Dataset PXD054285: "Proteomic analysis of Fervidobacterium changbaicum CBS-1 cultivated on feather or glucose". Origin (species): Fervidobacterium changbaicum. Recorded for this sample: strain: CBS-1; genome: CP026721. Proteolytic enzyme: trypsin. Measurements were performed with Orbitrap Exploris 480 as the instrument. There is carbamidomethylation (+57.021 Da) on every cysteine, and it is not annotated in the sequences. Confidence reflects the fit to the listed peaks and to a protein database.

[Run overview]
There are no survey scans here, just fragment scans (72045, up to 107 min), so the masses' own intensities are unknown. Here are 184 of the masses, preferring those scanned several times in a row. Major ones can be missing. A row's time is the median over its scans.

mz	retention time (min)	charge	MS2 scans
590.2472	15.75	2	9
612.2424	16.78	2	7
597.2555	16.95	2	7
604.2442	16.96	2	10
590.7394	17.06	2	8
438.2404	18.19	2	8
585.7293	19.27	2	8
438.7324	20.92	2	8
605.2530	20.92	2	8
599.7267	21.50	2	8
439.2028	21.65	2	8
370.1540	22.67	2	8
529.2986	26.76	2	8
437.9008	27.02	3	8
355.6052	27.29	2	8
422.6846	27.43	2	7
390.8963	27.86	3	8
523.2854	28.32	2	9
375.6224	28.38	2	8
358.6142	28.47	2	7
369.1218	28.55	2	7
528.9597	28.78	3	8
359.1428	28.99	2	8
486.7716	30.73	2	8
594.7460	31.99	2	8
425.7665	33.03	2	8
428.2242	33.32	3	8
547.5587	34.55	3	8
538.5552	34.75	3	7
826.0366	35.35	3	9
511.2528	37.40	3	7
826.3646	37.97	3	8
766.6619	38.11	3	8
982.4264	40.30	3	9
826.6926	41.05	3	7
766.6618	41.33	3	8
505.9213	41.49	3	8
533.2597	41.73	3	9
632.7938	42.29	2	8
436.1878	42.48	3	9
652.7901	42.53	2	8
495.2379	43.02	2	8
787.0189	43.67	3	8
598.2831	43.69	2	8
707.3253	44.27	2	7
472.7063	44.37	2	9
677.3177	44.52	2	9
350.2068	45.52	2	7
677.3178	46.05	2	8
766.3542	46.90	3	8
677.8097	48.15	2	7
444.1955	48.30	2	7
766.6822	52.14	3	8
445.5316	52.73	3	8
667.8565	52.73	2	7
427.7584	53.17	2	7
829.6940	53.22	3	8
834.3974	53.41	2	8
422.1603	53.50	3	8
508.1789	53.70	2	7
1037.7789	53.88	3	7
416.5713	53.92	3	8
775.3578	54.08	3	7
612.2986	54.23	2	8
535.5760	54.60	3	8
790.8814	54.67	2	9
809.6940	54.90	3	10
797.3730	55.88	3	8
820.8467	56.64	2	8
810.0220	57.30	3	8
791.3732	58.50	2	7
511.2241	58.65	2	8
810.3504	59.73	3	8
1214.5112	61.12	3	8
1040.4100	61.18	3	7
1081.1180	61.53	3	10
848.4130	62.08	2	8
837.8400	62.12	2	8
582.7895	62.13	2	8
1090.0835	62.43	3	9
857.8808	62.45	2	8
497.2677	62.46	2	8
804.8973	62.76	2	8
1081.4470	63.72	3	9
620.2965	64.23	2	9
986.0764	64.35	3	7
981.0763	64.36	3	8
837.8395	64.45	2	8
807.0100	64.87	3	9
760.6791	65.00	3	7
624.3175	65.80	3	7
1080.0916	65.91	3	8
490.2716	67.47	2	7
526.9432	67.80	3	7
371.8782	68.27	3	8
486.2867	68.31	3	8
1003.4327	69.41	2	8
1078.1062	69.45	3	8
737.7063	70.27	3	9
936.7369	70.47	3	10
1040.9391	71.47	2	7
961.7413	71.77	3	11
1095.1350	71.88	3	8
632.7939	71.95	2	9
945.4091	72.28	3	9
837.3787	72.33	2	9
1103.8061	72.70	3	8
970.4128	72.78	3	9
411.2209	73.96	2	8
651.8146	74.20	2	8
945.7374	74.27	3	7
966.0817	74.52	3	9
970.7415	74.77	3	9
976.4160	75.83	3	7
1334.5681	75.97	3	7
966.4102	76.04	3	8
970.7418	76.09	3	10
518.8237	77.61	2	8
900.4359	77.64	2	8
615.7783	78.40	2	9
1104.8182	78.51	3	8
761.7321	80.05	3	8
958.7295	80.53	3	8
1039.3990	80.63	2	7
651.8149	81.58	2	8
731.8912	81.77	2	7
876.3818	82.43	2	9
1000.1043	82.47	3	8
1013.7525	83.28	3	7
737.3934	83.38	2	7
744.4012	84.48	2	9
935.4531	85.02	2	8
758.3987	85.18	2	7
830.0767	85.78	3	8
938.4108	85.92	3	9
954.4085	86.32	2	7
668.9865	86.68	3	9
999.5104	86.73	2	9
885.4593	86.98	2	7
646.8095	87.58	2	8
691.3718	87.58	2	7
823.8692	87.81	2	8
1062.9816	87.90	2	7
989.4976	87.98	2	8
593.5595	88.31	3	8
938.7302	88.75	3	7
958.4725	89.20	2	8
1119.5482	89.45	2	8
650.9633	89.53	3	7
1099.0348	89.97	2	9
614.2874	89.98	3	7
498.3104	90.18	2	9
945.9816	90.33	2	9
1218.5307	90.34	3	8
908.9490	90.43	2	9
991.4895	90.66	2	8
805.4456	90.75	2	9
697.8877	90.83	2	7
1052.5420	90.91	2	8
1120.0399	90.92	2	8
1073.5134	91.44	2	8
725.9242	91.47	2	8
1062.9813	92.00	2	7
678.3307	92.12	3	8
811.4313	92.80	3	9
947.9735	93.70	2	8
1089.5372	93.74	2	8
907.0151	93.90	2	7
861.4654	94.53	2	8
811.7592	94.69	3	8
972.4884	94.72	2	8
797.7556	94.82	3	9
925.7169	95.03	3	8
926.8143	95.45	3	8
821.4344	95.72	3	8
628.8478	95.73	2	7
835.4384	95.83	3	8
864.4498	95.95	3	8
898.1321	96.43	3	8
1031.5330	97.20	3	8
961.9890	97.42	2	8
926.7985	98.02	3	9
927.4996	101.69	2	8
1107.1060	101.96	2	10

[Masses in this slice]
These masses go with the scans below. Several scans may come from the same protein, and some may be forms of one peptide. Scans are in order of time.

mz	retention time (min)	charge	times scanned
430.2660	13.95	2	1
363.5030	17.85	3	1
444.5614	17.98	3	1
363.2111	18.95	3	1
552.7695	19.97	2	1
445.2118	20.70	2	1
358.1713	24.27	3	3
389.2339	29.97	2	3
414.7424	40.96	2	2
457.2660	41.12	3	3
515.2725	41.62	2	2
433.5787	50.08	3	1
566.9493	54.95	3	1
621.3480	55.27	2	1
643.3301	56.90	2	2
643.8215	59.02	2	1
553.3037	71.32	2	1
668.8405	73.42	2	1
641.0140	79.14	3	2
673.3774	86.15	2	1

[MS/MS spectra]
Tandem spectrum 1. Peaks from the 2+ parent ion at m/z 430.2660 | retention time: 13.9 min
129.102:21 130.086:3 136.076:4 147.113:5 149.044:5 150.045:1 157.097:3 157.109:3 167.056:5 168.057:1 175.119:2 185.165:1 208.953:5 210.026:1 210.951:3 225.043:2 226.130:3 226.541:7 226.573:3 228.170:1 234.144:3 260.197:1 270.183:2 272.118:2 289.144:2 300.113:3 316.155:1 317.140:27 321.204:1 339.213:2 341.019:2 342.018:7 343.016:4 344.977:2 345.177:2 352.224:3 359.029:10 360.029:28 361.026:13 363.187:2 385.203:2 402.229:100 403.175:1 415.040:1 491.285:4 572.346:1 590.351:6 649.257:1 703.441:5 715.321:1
Peak identities:
| m/z | ion |
|---|---|
| 147.113 | y1 |
| 234.144 | y2 |
| 363.187 | y3 |
| 491.285 | y4 |
| 590.351 | y5 |
| 703.441 | y6 |
| 352.224 | y6^2 |
| 157.097 | b2 |
| 270.183 | b3 |
| 130.086 | y1-NH3 |
| 345.177 | y3-H2O |
| 572.346 | y5-H2O |
| 129.102 | a2 |
First choice: GVIVKESK
Conf.: 90%

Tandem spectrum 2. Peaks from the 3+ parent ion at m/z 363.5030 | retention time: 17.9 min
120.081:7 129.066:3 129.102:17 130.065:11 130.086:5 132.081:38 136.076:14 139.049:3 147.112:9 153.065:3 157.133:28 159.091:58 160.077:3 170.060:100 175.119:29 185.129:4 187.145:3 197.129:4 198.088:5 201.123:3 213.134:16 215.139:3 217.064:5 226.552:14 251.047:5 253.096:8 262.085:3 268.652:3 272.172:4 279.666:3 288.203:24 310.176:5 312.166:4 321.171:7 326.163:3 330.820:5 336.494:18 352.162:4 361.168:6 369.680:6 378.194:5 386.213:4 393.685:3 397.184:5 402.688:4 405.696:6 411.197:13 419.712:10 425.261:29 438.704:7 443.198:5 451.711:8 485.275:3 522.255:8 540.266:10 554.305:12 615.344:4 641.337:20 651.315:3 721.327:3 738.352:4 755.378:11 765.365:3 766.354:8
Peak identities:
| m/z | ion |
|---|---|
| 175.119 | y1 |
| 288.203 | y2 |
| 425.261 | y3 |
| 213.134 | y3^2 |
| 554.305 | y4 |
| 641.337 | y5 |
| 321.171 | y5^2 |
| 755.378 | y6 |
| 378.194 | y6^2 |
| 451.711 | y7^2 |
| 268.652 | y4-H2O^2 |
| 312.166 | y5-H2O^2 |
| 738.352 | y6-NH3 |
| 369.680 | y6-NH3^2 |
| 419.712 | y7-CH4SO^2 |
| 443.198 | y7-NH3^2 |
| 159.091 | immonium W |
First choice: WM(+15.99)NSEHIR
Conf.: 99%

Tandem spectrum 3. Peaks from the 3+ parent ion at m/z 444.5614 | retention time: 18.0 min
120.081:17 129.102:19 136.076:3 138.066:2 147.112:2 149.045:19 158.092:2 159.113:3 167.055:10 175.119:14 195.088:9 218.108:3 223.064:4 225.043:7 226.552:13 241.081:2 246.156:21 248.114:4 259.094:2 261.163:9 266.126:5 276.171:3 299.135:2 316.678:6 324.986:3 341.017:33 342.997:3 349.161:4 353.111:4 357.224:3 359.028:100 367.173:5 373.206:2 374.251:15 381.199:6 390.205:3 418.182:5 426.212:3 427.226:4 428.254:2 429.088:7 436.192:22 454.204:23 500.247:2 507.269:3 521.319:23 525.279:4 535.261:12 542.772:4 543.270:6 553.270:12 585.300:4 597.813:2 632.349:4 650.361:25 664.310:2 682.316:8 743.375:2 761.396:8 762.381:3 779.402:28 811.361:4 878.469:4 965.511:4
Peak identities:
| m/z | ion |
|---|---|
| 175.119 | y1 |
| 246.156 | y2 |
| 374.251 | y3 |
| 521.319 | y4 |
| 261.163 | y4^2 |
| 650.361 | y5 |
| 779.402 | y6 |
| 390.205 | y6^2 |
| 878.469 | y7 |
| 965.511 | y8 |
| 597.813 | y11^2 |
| 195.088 | b2 |
| 266.126 | b3 |
| 367.173 | b4 |
| 454.204 | b5 |
| 553.270 | b6 |
| 682.316 | b7 |
| 811.361 | b8 |
| 158.092 | y1-NH3 |
| 357.224 | y3-NH3 |
| 632.349 | y5-H2O |
| 316.678 | y5-H2O^2 |
| 761.396 | y6-H2O |
| 762.381 | y6-NH3 |
| 381.199 | y6-H2O^2 |
| 248.114 | b3-H2O |
| 349.161 | b4-H2O |
| 436.192 | b5-H2O |
| 535.261 | b6-H2O |
| 664.310 | b7-H2O |
| 426.212 | a5 |
| 525.279 | a6 |
| 241.081 | int. EE-H2O |
| 259.094 | int. EE |
| 276.171 | int. FK |
| 120.081 | immonium F |
First choice: HGATSVEEFKAR
Conf.: 99%

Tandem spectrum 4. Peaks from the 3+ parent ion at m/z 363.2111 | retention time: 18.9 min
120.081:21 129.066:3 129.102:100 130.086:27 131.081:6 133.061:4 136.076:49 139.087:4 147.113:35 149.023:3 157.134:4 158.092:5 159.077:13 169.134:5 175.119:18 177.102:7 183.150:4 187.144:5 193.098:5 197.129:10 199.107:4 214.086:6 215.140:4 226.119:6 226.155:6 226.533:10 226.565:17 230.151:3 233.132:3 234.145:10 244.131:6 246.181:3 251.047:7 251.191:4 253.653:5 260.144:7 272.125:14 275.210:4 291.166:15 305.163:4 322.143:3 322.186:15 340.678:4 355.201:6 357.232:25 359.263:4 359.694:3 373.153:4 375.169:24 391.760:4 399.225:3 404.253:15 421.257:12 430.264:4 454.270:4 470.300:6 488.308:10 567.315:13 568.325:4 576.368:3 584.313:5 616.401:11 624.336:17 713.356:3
Peak identities:
| m/z | ion |
|---|---|
| 147.113 | y1 |
| 246.181 | y2 |
| 359.263 | y3 |
| 488.308 | y4 |
| 616.401 | y5 |
| 357.232 | y6^2 |
| 260.144 | b2 |
| 375.169 | b3 |
| 129.102 | y1-H2O |
| 130.086 | y1-NH3 |
| 470.300 | y4-H2O |
First choice: MKDPKELVK
Conf.: 99%

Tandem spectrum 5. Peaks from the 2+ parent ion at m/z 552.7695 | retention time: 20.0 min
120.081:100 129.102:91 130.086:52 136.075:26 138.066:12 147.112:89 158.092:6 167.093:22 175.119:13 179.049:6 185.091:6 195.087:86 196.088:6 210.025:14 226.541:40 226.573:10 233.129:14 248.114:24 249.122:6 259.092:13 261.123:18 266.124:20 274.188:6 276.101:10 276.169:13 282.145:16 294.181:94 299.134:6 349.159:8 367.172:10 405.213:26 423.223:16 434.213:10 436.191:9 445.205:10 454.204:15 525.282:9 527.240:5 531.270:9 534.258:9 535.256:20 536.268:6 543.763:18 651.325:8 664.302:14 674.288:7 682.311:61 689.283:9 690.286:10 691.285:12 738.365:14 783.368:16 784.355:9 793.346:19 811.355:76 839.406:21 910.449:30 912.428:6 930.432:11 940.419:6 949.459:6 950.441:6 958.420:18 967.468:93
Compared with scan 3, the neutral mass is about 227.14 Da lighter. Recurring here: scan 3's b2, b3, b4, b5, b7 and b8. Shifted by that mass: scan 3's y3 to 147.112 (y1 here), y4 to 294.181 (y2 here), y5 to 423.223 (y3 here), y8 to 738.365 (y6 here).
Peak identities:
| m/z | ion |
|---|---|
| 147.112 | y1 |
| 294.181 | y2 |
| 423.223 | y3 |
| 738.365 | y6 |
| 839.406 | y7 |
| 910.449 | y8 |
| 967.468 | y9 |
| 195.087 | b2 |
| 266.124 | b3 |
| 367.172 | b4 |
| 454.204 | b5 |
| 682.311 | b7 |
| 811.355 | b8 |
| 958.420 | b9 |
| 129.102 | y1-H2O |
| 130.086 | y1-NH3 |
| 276.169 | y2-H2O |
| 405.213 | y3-H2O |
| 534.258 | y4-H2O |
| 949.459 | y9-H2O |
| 950.441 | y9-NH3 |
| 248.114 | b3-H2O |
| 349.159 | b4-H2O |
| 436.191 | b5-H2O |
| 535.256 | b6-H2O |
| 664.302 | b7-H2O |
| 793.346 | b8-H2O |
| 940.419 | b9-H2O |
| 167.093 | a2 |
| 930.432 | a9 |
| 543.763 | precursor-H2O^2 |
| 259.092 | int. EE |
| 120.081 | immonium F |
First choice: HGATSVEEFK
Conf.: 99%

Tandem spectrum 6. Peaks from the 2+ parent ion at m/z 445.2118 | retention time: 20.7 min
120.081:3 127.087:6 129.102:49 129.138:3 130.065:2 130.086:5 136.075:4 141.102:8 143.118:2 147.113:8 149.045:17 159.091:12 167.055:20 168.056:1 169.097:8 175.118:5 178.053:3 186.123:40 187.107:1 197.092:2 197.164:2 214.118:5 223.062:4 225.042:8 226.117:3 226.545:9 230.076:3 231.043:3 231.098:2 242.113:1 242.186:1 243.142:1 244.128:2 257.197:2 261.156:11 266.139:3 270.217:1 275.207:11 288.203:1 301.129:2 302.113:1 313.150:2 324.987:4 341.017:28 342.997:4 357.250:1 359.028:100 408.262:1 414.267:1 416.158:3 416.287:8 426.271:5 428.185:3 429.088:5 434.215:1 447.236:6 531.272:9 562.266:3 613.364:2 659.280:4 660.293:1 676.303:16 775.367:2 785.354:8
Peak identities:
| m/z | ion |
|---|---|
| 147.113 | y1 |
| 261.156 | y2 |
| 447.236 | y3 |
| 562.266 | y4 |
| 676.303 | y5 |
| 775.367 | y6 |
| 214.118 | b2 |
| 129.102 | y1-H2O |
| 130.086 | y1-NH3 |
| 244.128 | y2-NH3 |
| 659.280 | y5-NH3 |
| 197.092 | b2-NH3 |
| 186.123 | a2 |
| 416.158 | int. NDW |
| 159.091 | immonium W |
First choice: NVNDWNK
Conf.: 99%

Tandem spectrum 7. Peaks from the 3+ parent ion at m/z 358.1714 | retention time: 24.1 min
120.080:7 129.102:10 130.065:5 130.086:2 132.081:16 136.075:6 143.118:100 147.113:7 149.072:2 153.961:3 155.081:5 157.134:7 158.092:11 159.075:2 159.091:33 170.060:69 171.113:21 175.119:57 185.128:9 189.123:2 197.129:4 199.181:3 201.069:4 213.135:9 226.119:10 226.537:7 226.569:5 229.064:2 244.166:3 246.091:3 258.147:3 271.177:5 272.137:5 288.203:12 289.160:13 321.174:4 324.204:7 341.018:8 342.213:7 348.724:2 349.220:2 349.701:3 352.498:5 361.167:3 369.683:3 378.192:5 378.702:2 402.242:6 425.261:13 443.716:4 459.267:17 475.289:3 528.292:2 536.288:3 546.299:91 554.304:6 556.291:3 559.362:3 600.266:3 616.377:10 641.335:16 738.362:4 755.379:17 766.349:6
Relative to scan 2, this peptide measures about 15.99 Da lighter. Recurring here: scan 2's y2, y3, y3^2, y4, y5, y5^2, y6 and y6^2. Shifted by that mass, divided by the ion's charge: that scan's y7^2 to 443.716.
Peak identities:
| m/z | ion |
|---|---|
| 175.119 | y1 |
| 288.203 | y2 |
| 425.261 | y3 |
| 213.135 | y3^2 |
| 554.304 | y4 |
| 641.335 | y5 |
| 321.174 | y5^2 |
| 755.379 | y6 |
| 378.192 | y6^2 |
| 443.716 | y7^2 |
| 158.092 | y1-NH3 |
| 271.177 | y2-NH3 |
| 536.288 | y4-H2O |
| 738.362 | y6-NH3 |
| 369.683 | y6-NH3^2 |
| 352.498 | precursor-NH3^3 |
| 159.091 | immonium W |
First choice: WMNSEHIR
Conf.: 99%

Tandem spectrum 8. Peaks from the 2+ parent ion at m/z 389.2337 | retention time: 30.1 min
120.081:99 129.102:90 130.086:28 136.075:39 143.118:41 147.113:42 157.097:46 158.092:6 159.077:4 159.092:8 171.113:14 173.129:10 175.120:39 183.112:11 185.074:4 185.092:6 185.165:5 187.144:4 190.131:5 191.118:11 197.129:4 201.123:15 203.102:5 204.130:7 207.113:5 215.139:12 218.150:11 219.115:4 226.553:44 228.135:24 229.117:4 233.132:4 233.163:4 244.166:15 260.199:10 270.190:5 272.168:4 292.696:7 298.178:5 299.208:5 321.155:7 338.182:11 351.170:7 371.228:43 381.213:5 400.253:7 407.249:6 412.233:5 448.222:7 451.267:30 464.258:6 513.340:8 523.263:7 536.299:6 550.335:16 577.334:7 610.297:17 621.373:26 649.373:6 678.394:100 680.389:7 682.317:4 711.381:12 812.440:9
Peak identities:
| m/z | ion |
|---|---|
| 175.120 | y1 |
| 338.182 | y2 |
| 451.267 | y3 |
| 550.335 | y4 |
| 621.373 | y5 |
| 678.394 | y6 |
| 157.097 | b2 |
| 228.135 | b3 |
| 158.092 | y1-NH3 |
| 321.155 | y2-NH3 |
| 129.102 | a2 |
| 143.118 | int. AV-CO |
| 171.113 | int. AV |
| 136.075 | immonium Y |
First choice: VGAVIYR
Conf.: 99%

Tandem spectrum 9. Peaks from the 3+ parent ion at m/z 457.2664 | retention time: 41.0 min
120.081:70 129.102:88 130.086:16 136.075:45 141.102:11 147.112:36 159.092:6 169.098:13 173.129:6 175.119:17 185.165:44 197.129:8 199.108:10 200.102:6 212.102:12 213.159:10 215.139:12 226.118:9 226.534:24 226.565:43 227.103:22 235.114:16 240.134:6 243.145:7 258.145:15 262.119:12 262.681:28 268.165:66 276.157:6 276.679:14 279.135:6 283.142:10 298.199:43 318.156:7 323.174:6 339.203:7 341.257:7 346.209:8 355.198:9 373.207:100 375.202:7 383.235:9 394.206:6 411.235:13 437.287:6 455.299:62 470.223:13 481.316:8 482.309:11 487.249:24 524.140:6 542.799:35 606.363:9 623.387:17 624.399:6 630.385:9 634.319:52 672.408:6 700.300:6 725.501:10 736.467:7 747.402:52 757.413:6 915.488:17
Peak identities:
| m/z | ion |
|---|---|
| 147.112 | y1 |
| 276.157 | y2 |
| 373.207 | y3 |
| 487.249 | y4 |
| 634.319 | y5 |
| 747.402 | y6 |
| 915.488 | y8 |
| 213.159 | b2 |
| 341.257 | b3 |
| 455.299 | b4 |
| 276.679 | b5^2 |
| 623.387 | b6 |
| 736.467 | b7 |
| 129.102 | y1-H2O |
| 130.086 | y1-NH3 |
| 258.145 | y2-H2O |
| 355.198 | y3-H2O |
| 470.223 | y4-NH3 |
| 437.287 | b4-H2O |
| 268.165 | b5-NH3^2 |
| 606.363 | b6-NH3 |
| 185.165 | a2 |
| 141.102 | int. PA-CO |
| 169.098 | int. PA |
| 199.108 | int. PE-CO |
| 212.102 | int. NP |
| 227.103 | int. PE |
| 243.145 | int. KN |
| 262.119 | int. FN |
| 283.142 | int. NPA |
| 375.202 | int. IFN |
| 411.235 | int. KNPA |
| 120.081 | immonium F |
First choice: LVKNPAIFNPEK
Conf.: 99%

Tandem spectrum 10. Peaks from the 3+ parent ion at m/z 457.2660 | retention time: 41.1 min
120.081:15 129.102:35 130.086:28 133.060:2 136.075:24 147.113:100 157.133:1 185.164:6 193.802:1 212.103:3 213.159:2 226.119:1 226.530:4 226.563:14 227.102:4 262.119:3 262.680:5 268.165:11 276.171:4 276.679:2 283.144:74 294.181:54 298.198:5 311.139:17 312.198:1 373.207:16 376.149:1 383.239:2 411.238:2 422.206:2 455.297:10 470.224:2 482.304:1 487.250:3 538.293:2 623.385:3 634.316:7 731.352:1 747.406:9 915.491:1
Same precursor as scan 9 and at about the same time. The peaks in common include scan 9's b5^2, b6, y1, y3, y4, y5, y6 and y8.
Peak identities:
| m/z | ion |
|---|---|
| 147.113 | y1 |
| 373.207 | y3 |
| 487.250 | y4 |
| 634.316 | y5 |
| 747.406 | y6 |
| 915.491 | y8 |
| 213.159 | b2 |
| 455.297 | b4 |
| 276.679 | b5^2 |
| 623.385 | b6 |
| 312.198 | b6^2 |
| 129.102 | y1-H2O |
| 130.086 | y1-NH3 |
| 470.224 | y4-NH3 |
| 268.165 | b5-NH3^2 |
| 185.164 | a2 |
| 212.103 | int. NP |
| 227.102 | int. PE |
| 262.119 | int. FN |
| 120.081 | immonium F |
First choice: LVKNPAIFNPEK
Conf.: 99%

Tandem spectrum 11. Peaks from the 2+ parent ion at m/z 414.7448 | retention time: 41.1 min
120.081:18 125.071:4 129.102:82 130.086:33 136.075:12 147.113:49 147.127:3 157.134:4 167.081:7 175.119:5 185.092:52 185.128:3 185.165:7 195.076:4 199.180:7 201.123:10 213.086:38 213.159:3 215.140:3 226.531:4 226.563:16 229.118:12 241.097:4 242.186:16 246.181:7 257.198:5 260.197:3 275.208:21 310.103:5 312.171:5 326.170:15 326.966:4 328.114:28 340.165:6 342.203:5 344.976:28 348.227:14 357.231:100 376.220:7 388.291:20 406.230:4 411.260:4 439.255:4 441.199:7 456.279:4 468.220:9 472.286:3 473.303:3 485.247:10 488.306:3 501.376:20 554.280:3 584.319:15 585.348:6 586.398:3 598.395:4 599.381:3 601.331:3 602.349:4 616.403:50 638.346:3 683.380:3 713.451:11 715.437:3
Compared with scan 4, this peptide measures about 259.14 Da lighter. Shared peaks include that scan's y1, y2, y4, y5 and y6^2.
Peak identities:
| m/z | ion |
|---|---|
| 147.113 | y1 |
| 246.181 | y2 |
| 488.306 | y4 |
| 616.403 | y5 |
| 713.451 | y6 |
| 357.231 | y6^2 |
| 213.086 | b2 |
| 129.102 | y1-H2O |
| 130.086 | y1-NH3 |
| 598.395 | y5-H2O |
| 599.381 | y5-NH3 |
| 348.227 | y6-H2O^2 |
| 195.076 | b2-H2O |
| 185.092 | a2 |
| 406.230 | precursor-NH3^2 |
| 185.165 | int. LV-CO |
| 213.159 | int. LV |
| 342.203 | int. ELV |
First choice: DPKELVK
Conf.: 60%

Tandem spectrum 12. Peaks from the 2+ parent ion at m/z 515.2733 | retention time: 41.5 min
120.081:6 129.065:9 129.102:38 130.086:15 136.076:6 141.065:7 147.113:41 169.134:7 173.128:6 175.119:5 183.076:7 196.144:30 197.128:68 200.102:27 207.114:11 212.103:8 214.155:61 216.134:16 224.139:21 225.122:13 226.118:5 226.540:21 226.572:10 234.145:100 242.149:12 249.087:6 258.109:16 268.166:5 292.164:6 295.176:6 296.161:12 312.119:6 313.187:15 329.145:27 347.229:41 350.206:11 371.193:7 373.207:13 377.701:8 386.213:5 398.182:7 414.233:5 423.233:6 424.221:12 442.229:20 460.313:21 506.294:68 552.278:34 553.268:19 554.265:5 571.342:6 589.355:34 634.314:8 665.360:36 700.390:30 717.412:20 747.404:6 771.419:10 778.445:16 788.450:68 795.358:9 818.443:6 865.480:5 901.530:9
Against scan 10, this peptide measures about 340.24 Da lighter. Shared peaks include that scan's y1, y3, y5 and y6.
Peak identities:
| m/z | ion |
|---|---|
| 147.113 | y1 |
| 373.207 | y3 |
| 634.314 | y5 |
| 747.404 | y6 |
| 818.443 | y7 |
| 212.103 | b2 |
| 129.102 | y1-H2O |
| 130.086 | y1-NH3 |
| 120.081 | immonium F |
First choice: NPAIFNPEK
Conf.: 85%
Alternatives: EYFELISK via the M+1 peak - 10%
The fragments do not clearly separate these candidates.
Likely co-fragmented peptide: QLAQEIISK (2+), giving y2 234.145, b2 242.149, b3 313.187, y3 347.229, y4 460.313, y5 589.355, y6 717.412, y7 788.450, y8 901.530

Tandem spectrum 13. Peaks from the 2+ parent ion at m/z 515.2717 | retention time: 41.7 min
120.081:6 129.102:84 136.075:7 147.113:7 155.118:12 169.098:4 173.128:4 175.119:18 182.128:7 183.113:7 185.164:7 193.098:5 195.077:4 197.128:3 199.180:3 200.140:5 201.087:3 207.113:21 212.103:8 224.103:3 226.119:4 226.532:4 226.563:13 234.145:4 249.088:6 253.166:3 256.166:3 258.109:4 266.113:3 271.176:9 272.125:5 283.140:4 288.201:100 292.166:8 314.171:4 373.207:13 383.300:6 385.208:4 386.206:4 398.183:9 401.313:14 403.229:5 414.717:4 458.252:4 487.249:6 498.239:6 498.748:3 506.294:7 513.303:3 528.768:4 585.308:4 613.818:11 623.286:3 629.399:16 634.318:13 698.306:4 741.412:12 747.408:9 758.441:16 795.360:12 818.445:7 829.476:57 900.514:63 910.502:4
The same precursor as scan 12 and at about the same time. Recurring here: that scan's b2, y1, y3, y5, y6 and y7.
Peak identities:
| m/z | ion |
|---|---|
| 147.113 | y1 |
| 373.207 | y3 |
| 487.249 | y4 |
| 634.318 | y5 |
| 747.408 | y6 |
| 818.445 | y7 |
| 458.252 | y8^2 |
| 212.103 | b2 |
| 283.140 | b3 |
| 129.102 | y1-H2O |
| 195.077 | b2-NH3 |
| 266.113 | b3-NH3 |
| 120.081 | immonium F |
First choice: NPAIFNPEK
Conf.: 90%
Likely co-fragmented peptide: KAAELIDLR (2+), giving y1 175.119, b2 200.140, b3 271.176, y2 288.201, y3 403.229, b5 513.303, y5 629.399, b7 741.412, y6 758.441, y7 829.476, y8 900.514

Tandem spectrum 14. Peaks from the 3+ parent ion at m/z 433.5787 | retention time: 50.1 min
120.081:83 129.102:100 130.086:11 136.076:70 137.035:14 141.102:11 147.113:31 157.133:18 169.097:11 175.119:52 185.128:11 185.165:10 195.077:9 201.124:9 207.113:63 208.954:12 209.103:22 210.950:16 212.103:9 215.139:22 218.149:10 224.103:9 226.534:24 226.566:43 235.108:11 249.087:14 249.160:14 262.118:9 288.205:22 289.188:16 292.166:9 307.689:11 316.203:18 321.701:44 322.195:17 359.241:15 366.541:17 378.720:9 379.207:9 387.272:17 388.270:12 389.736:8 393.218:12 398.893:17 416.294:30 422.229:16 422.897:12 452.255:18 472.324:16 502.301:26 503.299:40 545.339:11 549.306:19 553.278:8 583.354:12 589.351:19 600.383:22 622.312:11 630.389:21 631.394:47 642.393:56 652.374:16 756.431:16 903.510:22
Compared with scan 12, the neutral mass is about 269.18 Da heavier. Recurring here: scan 12's b2. Moved by the same mass: that scan's y1 to 416.294 (y3 here), y3 to 642.393 (y5 here), y5 to 903.510 (y7 here).
Peak identities:
| m/z | ion |
|---|---|
| 175.119 | y1 |
| 288.205 | y2 |
| 416.294 | y3 |
| 545.339 | y4 |
| 642.393 | y5 |
| 321.701 | y5^2 |
| 756.431 | y6 |
| 378.720 | y6^2 |
| 903.510 | y7 |
| 452.255 | y7^2 |
| 212.103 | b2 |
| 195.077 | b2-NH3 |
| 120.081 | immonium F |
First choice: NPAIFNPEKLR
Conf.: 99%

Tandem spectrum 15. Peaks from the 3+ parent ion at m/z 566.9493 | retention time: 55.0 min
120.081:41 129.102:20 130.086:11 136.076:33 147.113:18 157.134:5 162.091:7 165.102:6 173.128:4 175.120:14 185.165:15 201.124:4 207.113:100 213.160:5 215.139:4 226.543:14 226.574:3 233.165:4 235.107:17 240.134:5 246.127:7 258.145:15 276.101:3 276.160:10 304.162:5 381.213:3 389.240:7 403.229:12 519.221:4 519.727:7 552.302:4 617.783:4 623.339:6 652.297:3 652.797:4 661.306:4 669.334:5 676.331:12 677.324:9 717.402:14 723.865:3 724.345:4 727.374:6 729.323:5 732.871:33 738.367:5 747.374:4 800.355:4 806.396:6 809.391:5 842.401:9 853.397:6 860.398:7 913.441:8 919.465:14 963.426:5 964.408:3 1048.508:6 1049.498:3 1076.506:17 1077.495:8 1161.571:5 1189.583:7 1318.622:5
Peak identities:
| m/z | ion |
|---|---|
| 147.113 | y1 |
| 276.160 | y2 |
| 389.240 | y3 |
| 552.302 | y4 |
| 623.339 | y5 |
| 738.367 | y6 |
| 853.397 | y7 |
| 676.331 | y11^2 |
| 732.871 | y12^2 |
| 806.396 | y13^2 |
| 235.107 | b2 |
| 747.374 | b6 |
| 1076.506 | b9 |
| 129.102 | y1-H2O |
| 130.086 | y1-NH3 |
| 258.145 | y2-H2O |
| 723.865 | y12-H2O^2 |
| 207.113 | a2 |
| 1048.508 | a9 |
| 120.081 | immonium F |
| 136.076 | immonium Y |
First choice: SFINREVDDAYLEK
Conf.: 99%

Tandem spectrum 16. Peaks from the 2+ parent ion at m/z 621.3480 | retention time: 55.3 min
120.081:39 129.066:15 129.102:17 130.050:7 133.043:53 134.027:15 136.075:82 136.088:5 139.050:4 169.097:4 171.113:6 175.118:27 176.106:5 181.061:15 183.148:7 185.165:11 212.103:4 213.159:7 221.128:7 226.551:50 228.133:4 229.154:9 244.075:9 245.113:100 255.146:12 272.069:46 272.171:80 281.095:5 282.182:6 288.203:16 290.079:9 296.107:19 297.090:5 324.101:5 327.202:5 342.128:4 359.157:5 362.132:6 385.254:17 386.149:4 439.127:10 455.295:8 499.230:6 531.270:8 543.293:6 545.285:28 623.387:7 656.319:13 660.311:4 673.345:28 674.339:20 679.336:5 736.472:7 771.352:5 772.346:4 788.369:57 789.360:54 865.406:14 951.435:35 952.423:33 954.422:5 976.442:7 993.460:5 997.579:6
Compared with scan 10, this peptide measures about 128.09 Da lighter. The peaks in common include scan 10's b2, b4 and b6. Moved by the same mass: that scan's y3 to 245.113 (y2 here), y4 to 359.157 (y3 here).
Peak identities:
| m/z | ion |
|---|---|
| 245.113 | y2 |
| 359.157 | y3 |
| 213.159 | b2 |
| 455.295 | b4 |
| 623.387 | b6 |
| 736.472 | b7 |
| 997.579 | b9 |
| 130.050 | y1-H2O |
| 342.128 | y3-NH3 |
| 185.165 | a2 |
| 120.081 | immonium F |
First choice: LVKNPAIFNPE
Conf.: 99%

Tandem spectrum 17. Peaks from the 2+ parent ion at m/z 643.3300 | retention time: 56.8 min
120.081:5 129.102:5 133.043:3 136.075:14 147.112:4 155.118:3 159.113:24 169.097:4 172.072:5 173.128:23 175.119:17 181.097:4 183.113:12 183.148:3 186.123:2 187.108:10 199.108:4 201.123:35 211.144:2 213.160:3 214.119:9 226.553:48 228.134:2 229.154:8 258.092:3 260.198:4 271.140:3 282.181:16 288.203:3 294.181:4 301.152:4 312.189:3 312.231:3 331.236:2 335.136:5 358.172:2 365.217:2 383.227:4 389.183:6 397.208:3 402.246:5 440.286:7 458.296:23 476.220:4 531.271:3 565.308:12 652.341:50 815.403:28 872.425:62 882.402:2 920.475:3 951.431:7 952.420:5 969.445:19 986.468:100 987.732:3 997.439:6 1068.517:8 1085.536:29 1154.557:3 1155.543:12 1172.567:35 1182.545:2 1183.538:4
Peak identities:
| m/z | ion |
|---|---|
| 175.119 | y1 |
| 288.203 | y2 |
| 402.246 | y3 |
| 565.308 | y4 |
| 652.341 | y5 |
| 815.403 | y6 |
| 872.425 | y7 |
| 986.468 | y8 |
| 1085.536 | y9 |
| 1172.567 | y10 |
| 201.123 | b2 |
| 969.445 | y8-NH3 |
| 1068.517 | y9-NH3 |
| 1154.557 | y10-H2O |
| 1155.543 | y10-NH3 |
| 183.113 | b2-H2O |
| 282.181 | b3-H2O |
| 397.208 | b4-NH3 |
| 173.128 | a2 |
| 159.113 | int. SV-CO |
| 169.097 | int. SV-H2O |
| 172.072 | int. NG |
| 186.123 | int. VN-CO |
| 187.108 | int. SV |
| 214.119 | int. VN |
| 228.134 | int. NI |
| 271.140 | int. VNG |
| 301.152 | int. SVN |
| 335.136 | int. NGY |
| 358.172 | int. SVNG |
| 136.075 | immonium Y |
First choice: ISVNGYSYNIR
Conf.: 99%

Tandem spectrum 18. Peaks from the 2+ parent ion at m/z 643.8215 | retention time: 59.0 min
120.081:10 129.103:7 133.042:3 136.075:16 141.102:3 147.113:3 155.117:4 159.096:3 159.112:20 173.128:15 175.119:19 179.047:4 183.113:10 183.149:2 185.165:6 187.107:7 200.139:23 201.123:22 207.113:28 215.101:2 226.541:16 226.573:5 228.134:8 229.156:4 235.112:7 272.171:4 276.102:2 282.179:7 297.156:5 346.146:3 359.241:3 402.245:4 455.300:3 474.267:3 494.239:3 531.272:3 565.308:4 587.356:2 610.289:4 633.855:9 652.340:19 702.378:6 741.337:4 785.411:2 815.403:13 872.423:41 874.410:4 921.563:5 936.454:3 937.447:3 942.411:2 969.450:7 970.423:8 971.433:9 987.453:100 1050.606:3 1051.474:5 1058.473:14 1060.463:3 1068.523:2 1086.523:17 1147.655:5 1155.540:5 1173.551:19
Compared with scan 17, this peptide measures about 0.98 Da heavier. The peaks in common include scan 17's b2, y1, y3, y4, y5, y6 and y7. Shifted by that mass: that scan's y8 to 987.453, y9 to 1086.523, y10 to 1173.551.
Peak identities:
| m/z | ion |
|---|---|
| 175.119 | y1 |
| 402.245 | y3 |
| 565.308 | y4 |
| 652.340 | y5 |
| 815.403 | y6 |
| 872.423 | y7 |
| 987.453 | y8 |
| 1086.523 | y9 |
| 1173.551 | y10 |
| 201.123 | b2 |
| 969.450 | y8-H2O |
| 970.423 | y8-NH3 |
| 1155.540 | y10-H2O |
| 183.113 | b2-H2O |
| 282.179 | b3-H2O |
| 173.128 | a2 |
| 159.112 | int. SV-CO |
| 187.107 | int. SV |
| 200.139 | int. NI-CO |
| 215.101 | int. VN(+0.98) |
| 228.134 | int. NI |
| 136.075 | immonium Y |
| 971.433 | y8-NH3 iso1 |
First choice: ISVN(+0.98)GYSYNIR
Conf.: 99%

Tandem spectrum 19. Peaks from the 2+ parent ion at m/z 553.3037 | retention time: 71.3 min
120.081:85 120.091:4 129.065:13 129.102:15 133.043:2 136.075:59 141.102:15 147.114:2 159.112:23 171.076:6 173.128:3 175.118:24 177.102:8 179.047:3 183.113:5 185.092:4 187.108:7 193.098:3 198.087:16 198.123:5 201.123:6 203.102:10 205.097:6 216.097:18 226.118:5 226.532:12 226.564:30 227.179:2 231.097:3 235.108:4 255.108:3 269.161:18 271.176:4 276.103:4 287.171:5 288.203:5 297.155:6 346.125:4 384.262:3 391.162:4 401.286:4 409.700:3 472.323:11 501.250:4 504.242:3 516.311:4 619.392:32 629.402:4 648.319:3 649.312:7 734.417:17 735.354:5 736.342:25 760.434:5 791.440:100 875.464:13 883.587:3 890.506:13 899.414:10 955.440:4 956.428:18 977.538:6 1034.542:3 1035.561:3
Peak identities:
| m/z | ion |
|---|---|
| 175.118 | y1 |
| 288.203 | y2 |
| 401.286 | y3 |
| 472.323 | y4 |
| 619.392 | y5 |
| 734.417 | y6 |
| 791.440 | y7 |
| 890.506 | y8 |
| 977.538 | y9 |
| 129.065 | b2 |
| 216.097 | b3 |
| 271.176 | y2-NH3 |
| 384.262 | y3-NH3 |
| 198.087 | b3-H2O |
| 297.155 | b4-H2O |
| 159.112 | int. SV-CO |
| 187.108 | int. SV |
| 391.162 | int. GDFA |
| 120.081 | immonium F |
First choice: AGSVGDFALLR
Conf.: 99%

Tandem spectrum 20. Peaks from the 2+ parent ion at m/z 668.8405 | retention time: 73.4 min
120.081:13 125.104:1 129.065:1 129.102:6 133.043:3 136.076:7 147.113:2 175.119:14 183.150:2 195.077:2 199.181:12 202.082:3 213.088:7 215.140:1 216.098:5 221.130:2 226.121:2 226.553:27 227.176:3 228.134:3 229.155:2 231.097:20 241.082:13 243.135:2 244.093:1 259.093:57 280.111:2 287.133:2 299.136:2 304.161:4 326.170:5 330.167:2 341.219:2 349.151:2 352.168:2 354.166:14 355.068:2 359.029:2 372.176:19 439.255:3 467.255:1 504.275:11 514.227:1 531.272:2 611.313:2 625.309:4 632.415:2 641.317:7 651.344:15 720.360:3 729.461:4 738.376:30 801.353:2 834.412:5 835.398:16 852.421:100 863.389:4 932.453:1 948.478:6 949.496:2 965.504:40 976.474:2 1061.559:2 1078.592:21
Peak identities:
| m/z | ion |
|---|---|
| 175.119 | y1 |
| 304.161 | y2 |
| 504.275 | y4 |
| 651.344 | y5 |
| 738.376 | y6 |
| 852.421 | y7 |
| 965.504 | y8 |
| 1078.592 | y9 |
| 259.093 | b2 |
| 372.176 | b3 |
| 287.133 | y2-NH3 |
| 720.360 | y6-H2O |
| 834.412 | y7-H2O |
| 835.398 | y7-NH3 |
| 948.478 | y8-NH3 |
| 1061.559 | y9-NH3 |
| 241.082 | b2-H2O |
| 354.166 | b3-H2O |
| 467.255 | b4-H2O |
| 231.097 | a2 |
| 199.181 | int. LI-CO |
| 202.082 | int. NS |
| 215.140 | int. EL-CO |
| 227.176 | int. LI |
| 228.134 | int. IN |
| 243.135 | int. EL |
| 330.167 | int. SLE |
| 341.219 | int. LIN |
| 349.151 | int. NSF |
| 120.081 | immonium F |
First choice: EELINSFSLER
Conf.: 99%

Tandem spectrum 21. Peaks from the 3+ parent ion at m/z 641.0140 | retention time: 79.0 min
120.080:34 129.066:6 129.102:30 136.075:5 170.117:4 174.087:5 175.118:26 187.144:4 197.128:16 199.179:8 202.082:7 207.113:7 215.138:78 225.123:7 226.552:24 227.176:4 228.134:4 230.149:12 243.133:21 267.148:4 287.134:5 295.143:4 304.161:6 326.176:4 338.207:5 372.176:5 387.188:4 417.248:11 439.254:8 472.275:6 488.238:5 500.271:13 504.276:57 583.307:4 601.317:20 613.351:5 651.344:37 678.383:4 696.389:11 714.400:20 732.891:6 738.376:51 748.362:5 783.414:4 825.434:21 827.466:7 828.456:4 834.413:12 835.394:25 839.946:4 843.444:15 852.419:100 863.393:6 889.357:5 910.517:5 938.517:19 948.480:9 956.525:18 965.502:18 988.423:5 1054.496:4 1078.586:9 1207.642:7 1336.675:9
Relative to scan 20, the neutral mass is about 584.35 Da heavier. The peaks in common include that scan's y1, y2, y4, y5, y6, y7, y8 and y9. Moved by the same mass: scan 20's b2 to 843.444 (b7 here), b3 to 956.525 (b8 here).
Peak identities:
| m/z | ion |
|---|---|
| 175.118 | y1 |
| 304.161 | y2 |
| 417.248 | y3 |
| 504.276 | y4 |
| 651.344 | y5 |
| 326.176 | y5^2 |
| 738.376 | y6 |
| 852.419 | y7 |
| 965.502 | y8 |
| 1078.586 | y9 |
| 1336.675 | y11 |
| 732.891 | y12^2 |
| 783.414 | y13^2 |
| 839.946 | y14^2 |
| 243.133 | b2 |
| 714.400 | b6 |
| 843.444 | b7 |
| 956.525 | b8 |
| 287.134 | y2-NH3 |
| 834.413 | y7-H2O |
| 835.394 | y7-NH3 |
| 948.480 | y8-NH3 |
| 225.123 | b2-H2O |
| 338.207 | b3-H2O |
| 439.254 | b4-H2O |
| 696.389 | b6-H2O |
| 825.434 | b7-H2O |
| 938.517 | b8-H2O |
| 215.138 | a2 |
| 174.087 | int. NS-CO |
| 199.179 | int. IL-CO |
| 202.082 | int. NS |
| 227.176 | int. IL |
| 228.134 | int. IN |
| 230.149 | int. TK |
| 372.176 | int. EEL |
| 387.188 | int. KEE |
| 472.275 | int. LTKE |
| 488.238 | int. TKEE |
| 500.271 | int. KEEL |
| 120.080 | immonium F |
First choice: EILTKEELINSFSLER
Conf.: 99%

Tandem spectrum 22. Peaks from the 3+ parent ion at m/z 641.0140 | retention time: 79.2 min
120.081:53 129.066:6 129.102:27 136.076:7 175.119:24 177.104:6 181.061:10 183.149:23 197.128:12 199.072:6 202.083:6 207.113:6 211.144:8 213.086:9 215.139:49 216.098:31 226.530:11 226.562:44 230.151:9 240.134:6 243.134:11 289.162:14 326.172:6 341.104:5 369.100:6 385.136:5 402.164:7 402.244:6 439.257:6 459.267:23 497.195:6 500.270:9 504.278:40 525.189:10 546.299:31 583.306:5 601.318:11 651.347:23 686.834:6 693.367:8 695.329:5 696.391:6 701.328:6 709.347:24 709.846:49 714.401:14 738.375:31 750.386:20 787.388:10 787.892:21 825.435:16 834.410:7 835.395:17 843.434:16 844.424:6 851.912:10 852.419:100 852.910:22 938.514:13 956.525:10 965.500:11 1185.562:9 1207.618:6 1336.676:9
The same precursor as scan 21 and at about the same time. Shared peaks include scan 21's y1, y4, y5, y5^2, y6, y7, y8 and y11.
Peak identities:
| m/z | ion |
|---|---|
| 175.119 | y1 |
| 504.278 | y4 |
| 651.347 | y5 |
| 326.172 | y5^2 |
| 738.375 | y6 |
| 852.419 | y7 |
| 965.500 | y8 |
| 1207.618 | y10 |
| 1336.676 | y11 |
| 243.134 | b2 |
| 714.401 | b6 |
| 843.434 | b7 |
| 956.525 | b8 |
| 834.410 | y7-H2O |
| 835.395 | y7-NH3 |
| 439.257 | b4-H2O |
| 696.391 | b6-H2O |
| 825.435 | b7-H2O |
| 938.514 | b8-H2O |
| 215.139 | a2 |
| 202.083 | int. NS |
| 230.151 | int. TK |
| 500.270 | int. KEEL |
| 120.081 | immonium F |
First choice: EILTKEELINSFSLER
Conf.: 99%

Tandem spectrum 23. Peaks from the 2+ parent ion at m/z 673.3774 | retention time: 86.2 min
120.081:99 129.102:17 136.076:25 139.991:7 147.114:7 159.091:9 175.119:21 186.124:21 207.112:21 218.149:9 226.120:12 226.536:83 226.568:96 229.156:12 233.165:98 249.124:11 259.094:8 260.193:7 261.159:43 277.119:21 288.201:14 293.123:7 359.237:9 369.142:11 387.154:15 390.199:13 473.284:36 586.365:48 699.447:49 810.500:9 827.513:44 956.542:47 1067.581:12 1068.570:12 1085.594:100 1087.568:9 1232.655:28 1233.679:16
Peak identities:
| m/z | ion |
|---|---|
| 175.119 | y1 |
| 288.201 | y2 |
| 359.237 | y3 |
| 473.284 | y4 |
| 586.365 | y5 |
| 699.447 | y6 |
| 827.513 | y7 |
| 956.542 | y8 |
| 1085.594 | y9 |
| 1232.655 | y10 |
| 261.159 | b2 |
| 390.199 | b3 |
| 1067.581 | y9-H2O |
| 1068.570 | y9-NH3 |
| 233.165 | a2 |
| 249.124 | int. FE-CO |
| 277.119 | int. FE |
| 120.081 | immonium F |
First choice: IFEEQLINALR
Conf.: 99%

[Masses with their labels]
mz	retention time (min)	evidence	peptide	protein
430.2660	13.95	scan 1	GVIVKESK	PDZ domain-containing protein (A0ABX5QR70)
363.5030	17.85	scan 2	WM(+15.99)NSEHIR	gltX
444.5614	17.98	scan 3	HGATSVEEFKAR	gltX
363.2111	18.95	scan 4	MKDPKELVK	gltX
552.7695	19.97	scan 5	HGATSVEEFK	gltX
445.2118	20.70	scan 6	NVNDWNK	PDZ domain-containing protein (A0ABX5QR70)
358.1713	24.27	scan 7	WMNSEHIR	gltX
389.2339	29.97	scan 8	VGAVIYR	PDZ domain-containing protein (A0ABX5QR70)
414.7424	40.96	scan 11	DPKELVK (uncertain)	gltX, if the peptide is right
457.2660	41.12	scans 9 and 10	LVKNPAIFNPEK	gltX
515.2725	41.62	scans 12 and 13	NPAIFNPEK	gltX
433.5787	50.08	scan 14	NPAIFNPEKLR	gltX
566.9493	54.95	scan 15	SFINREVDDAYLEK	gltX
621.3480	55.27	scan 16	LVKNPAIFNPE	gltX
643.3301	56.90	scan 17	ISVNGYSYNIR	PDZ domain-containing protein (A0ABX5QR70)
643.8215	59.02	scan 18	ISVN(+0.98)GYSYNIR	PDZ domain-containing protein (A0ABX5QR70)
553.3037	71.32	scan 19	AGSVGDFALLR	gltX
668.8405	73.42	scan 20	EELINSFSLER	gltX
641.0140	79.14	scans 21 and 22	EILTKEELINSFSLER	gltX
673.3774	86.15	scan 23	IFEEQLINALR	gltX

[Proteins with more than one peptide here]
- Scans 1, 6, 8, 17 and 18: 4 peptides of PDZ domain-containing protein (CBS1_03955, A0ABX5QR70). These scans cover residues 392-399 and 405-429 of its 458 residues.
- Scans 2, 3, 4, 5, 7, 9, 10, 12, 13, 14, 15, 16, 19, 20, 21, 22 and 23: 13 peptides of Glutamate--tRNA ligase (gltX, A0ABX5QQB2). These scans cover residues 56-66, 182-192, 260-271, 294-340 and 344-357 of its 472 residues. Scan 11 may belong here too.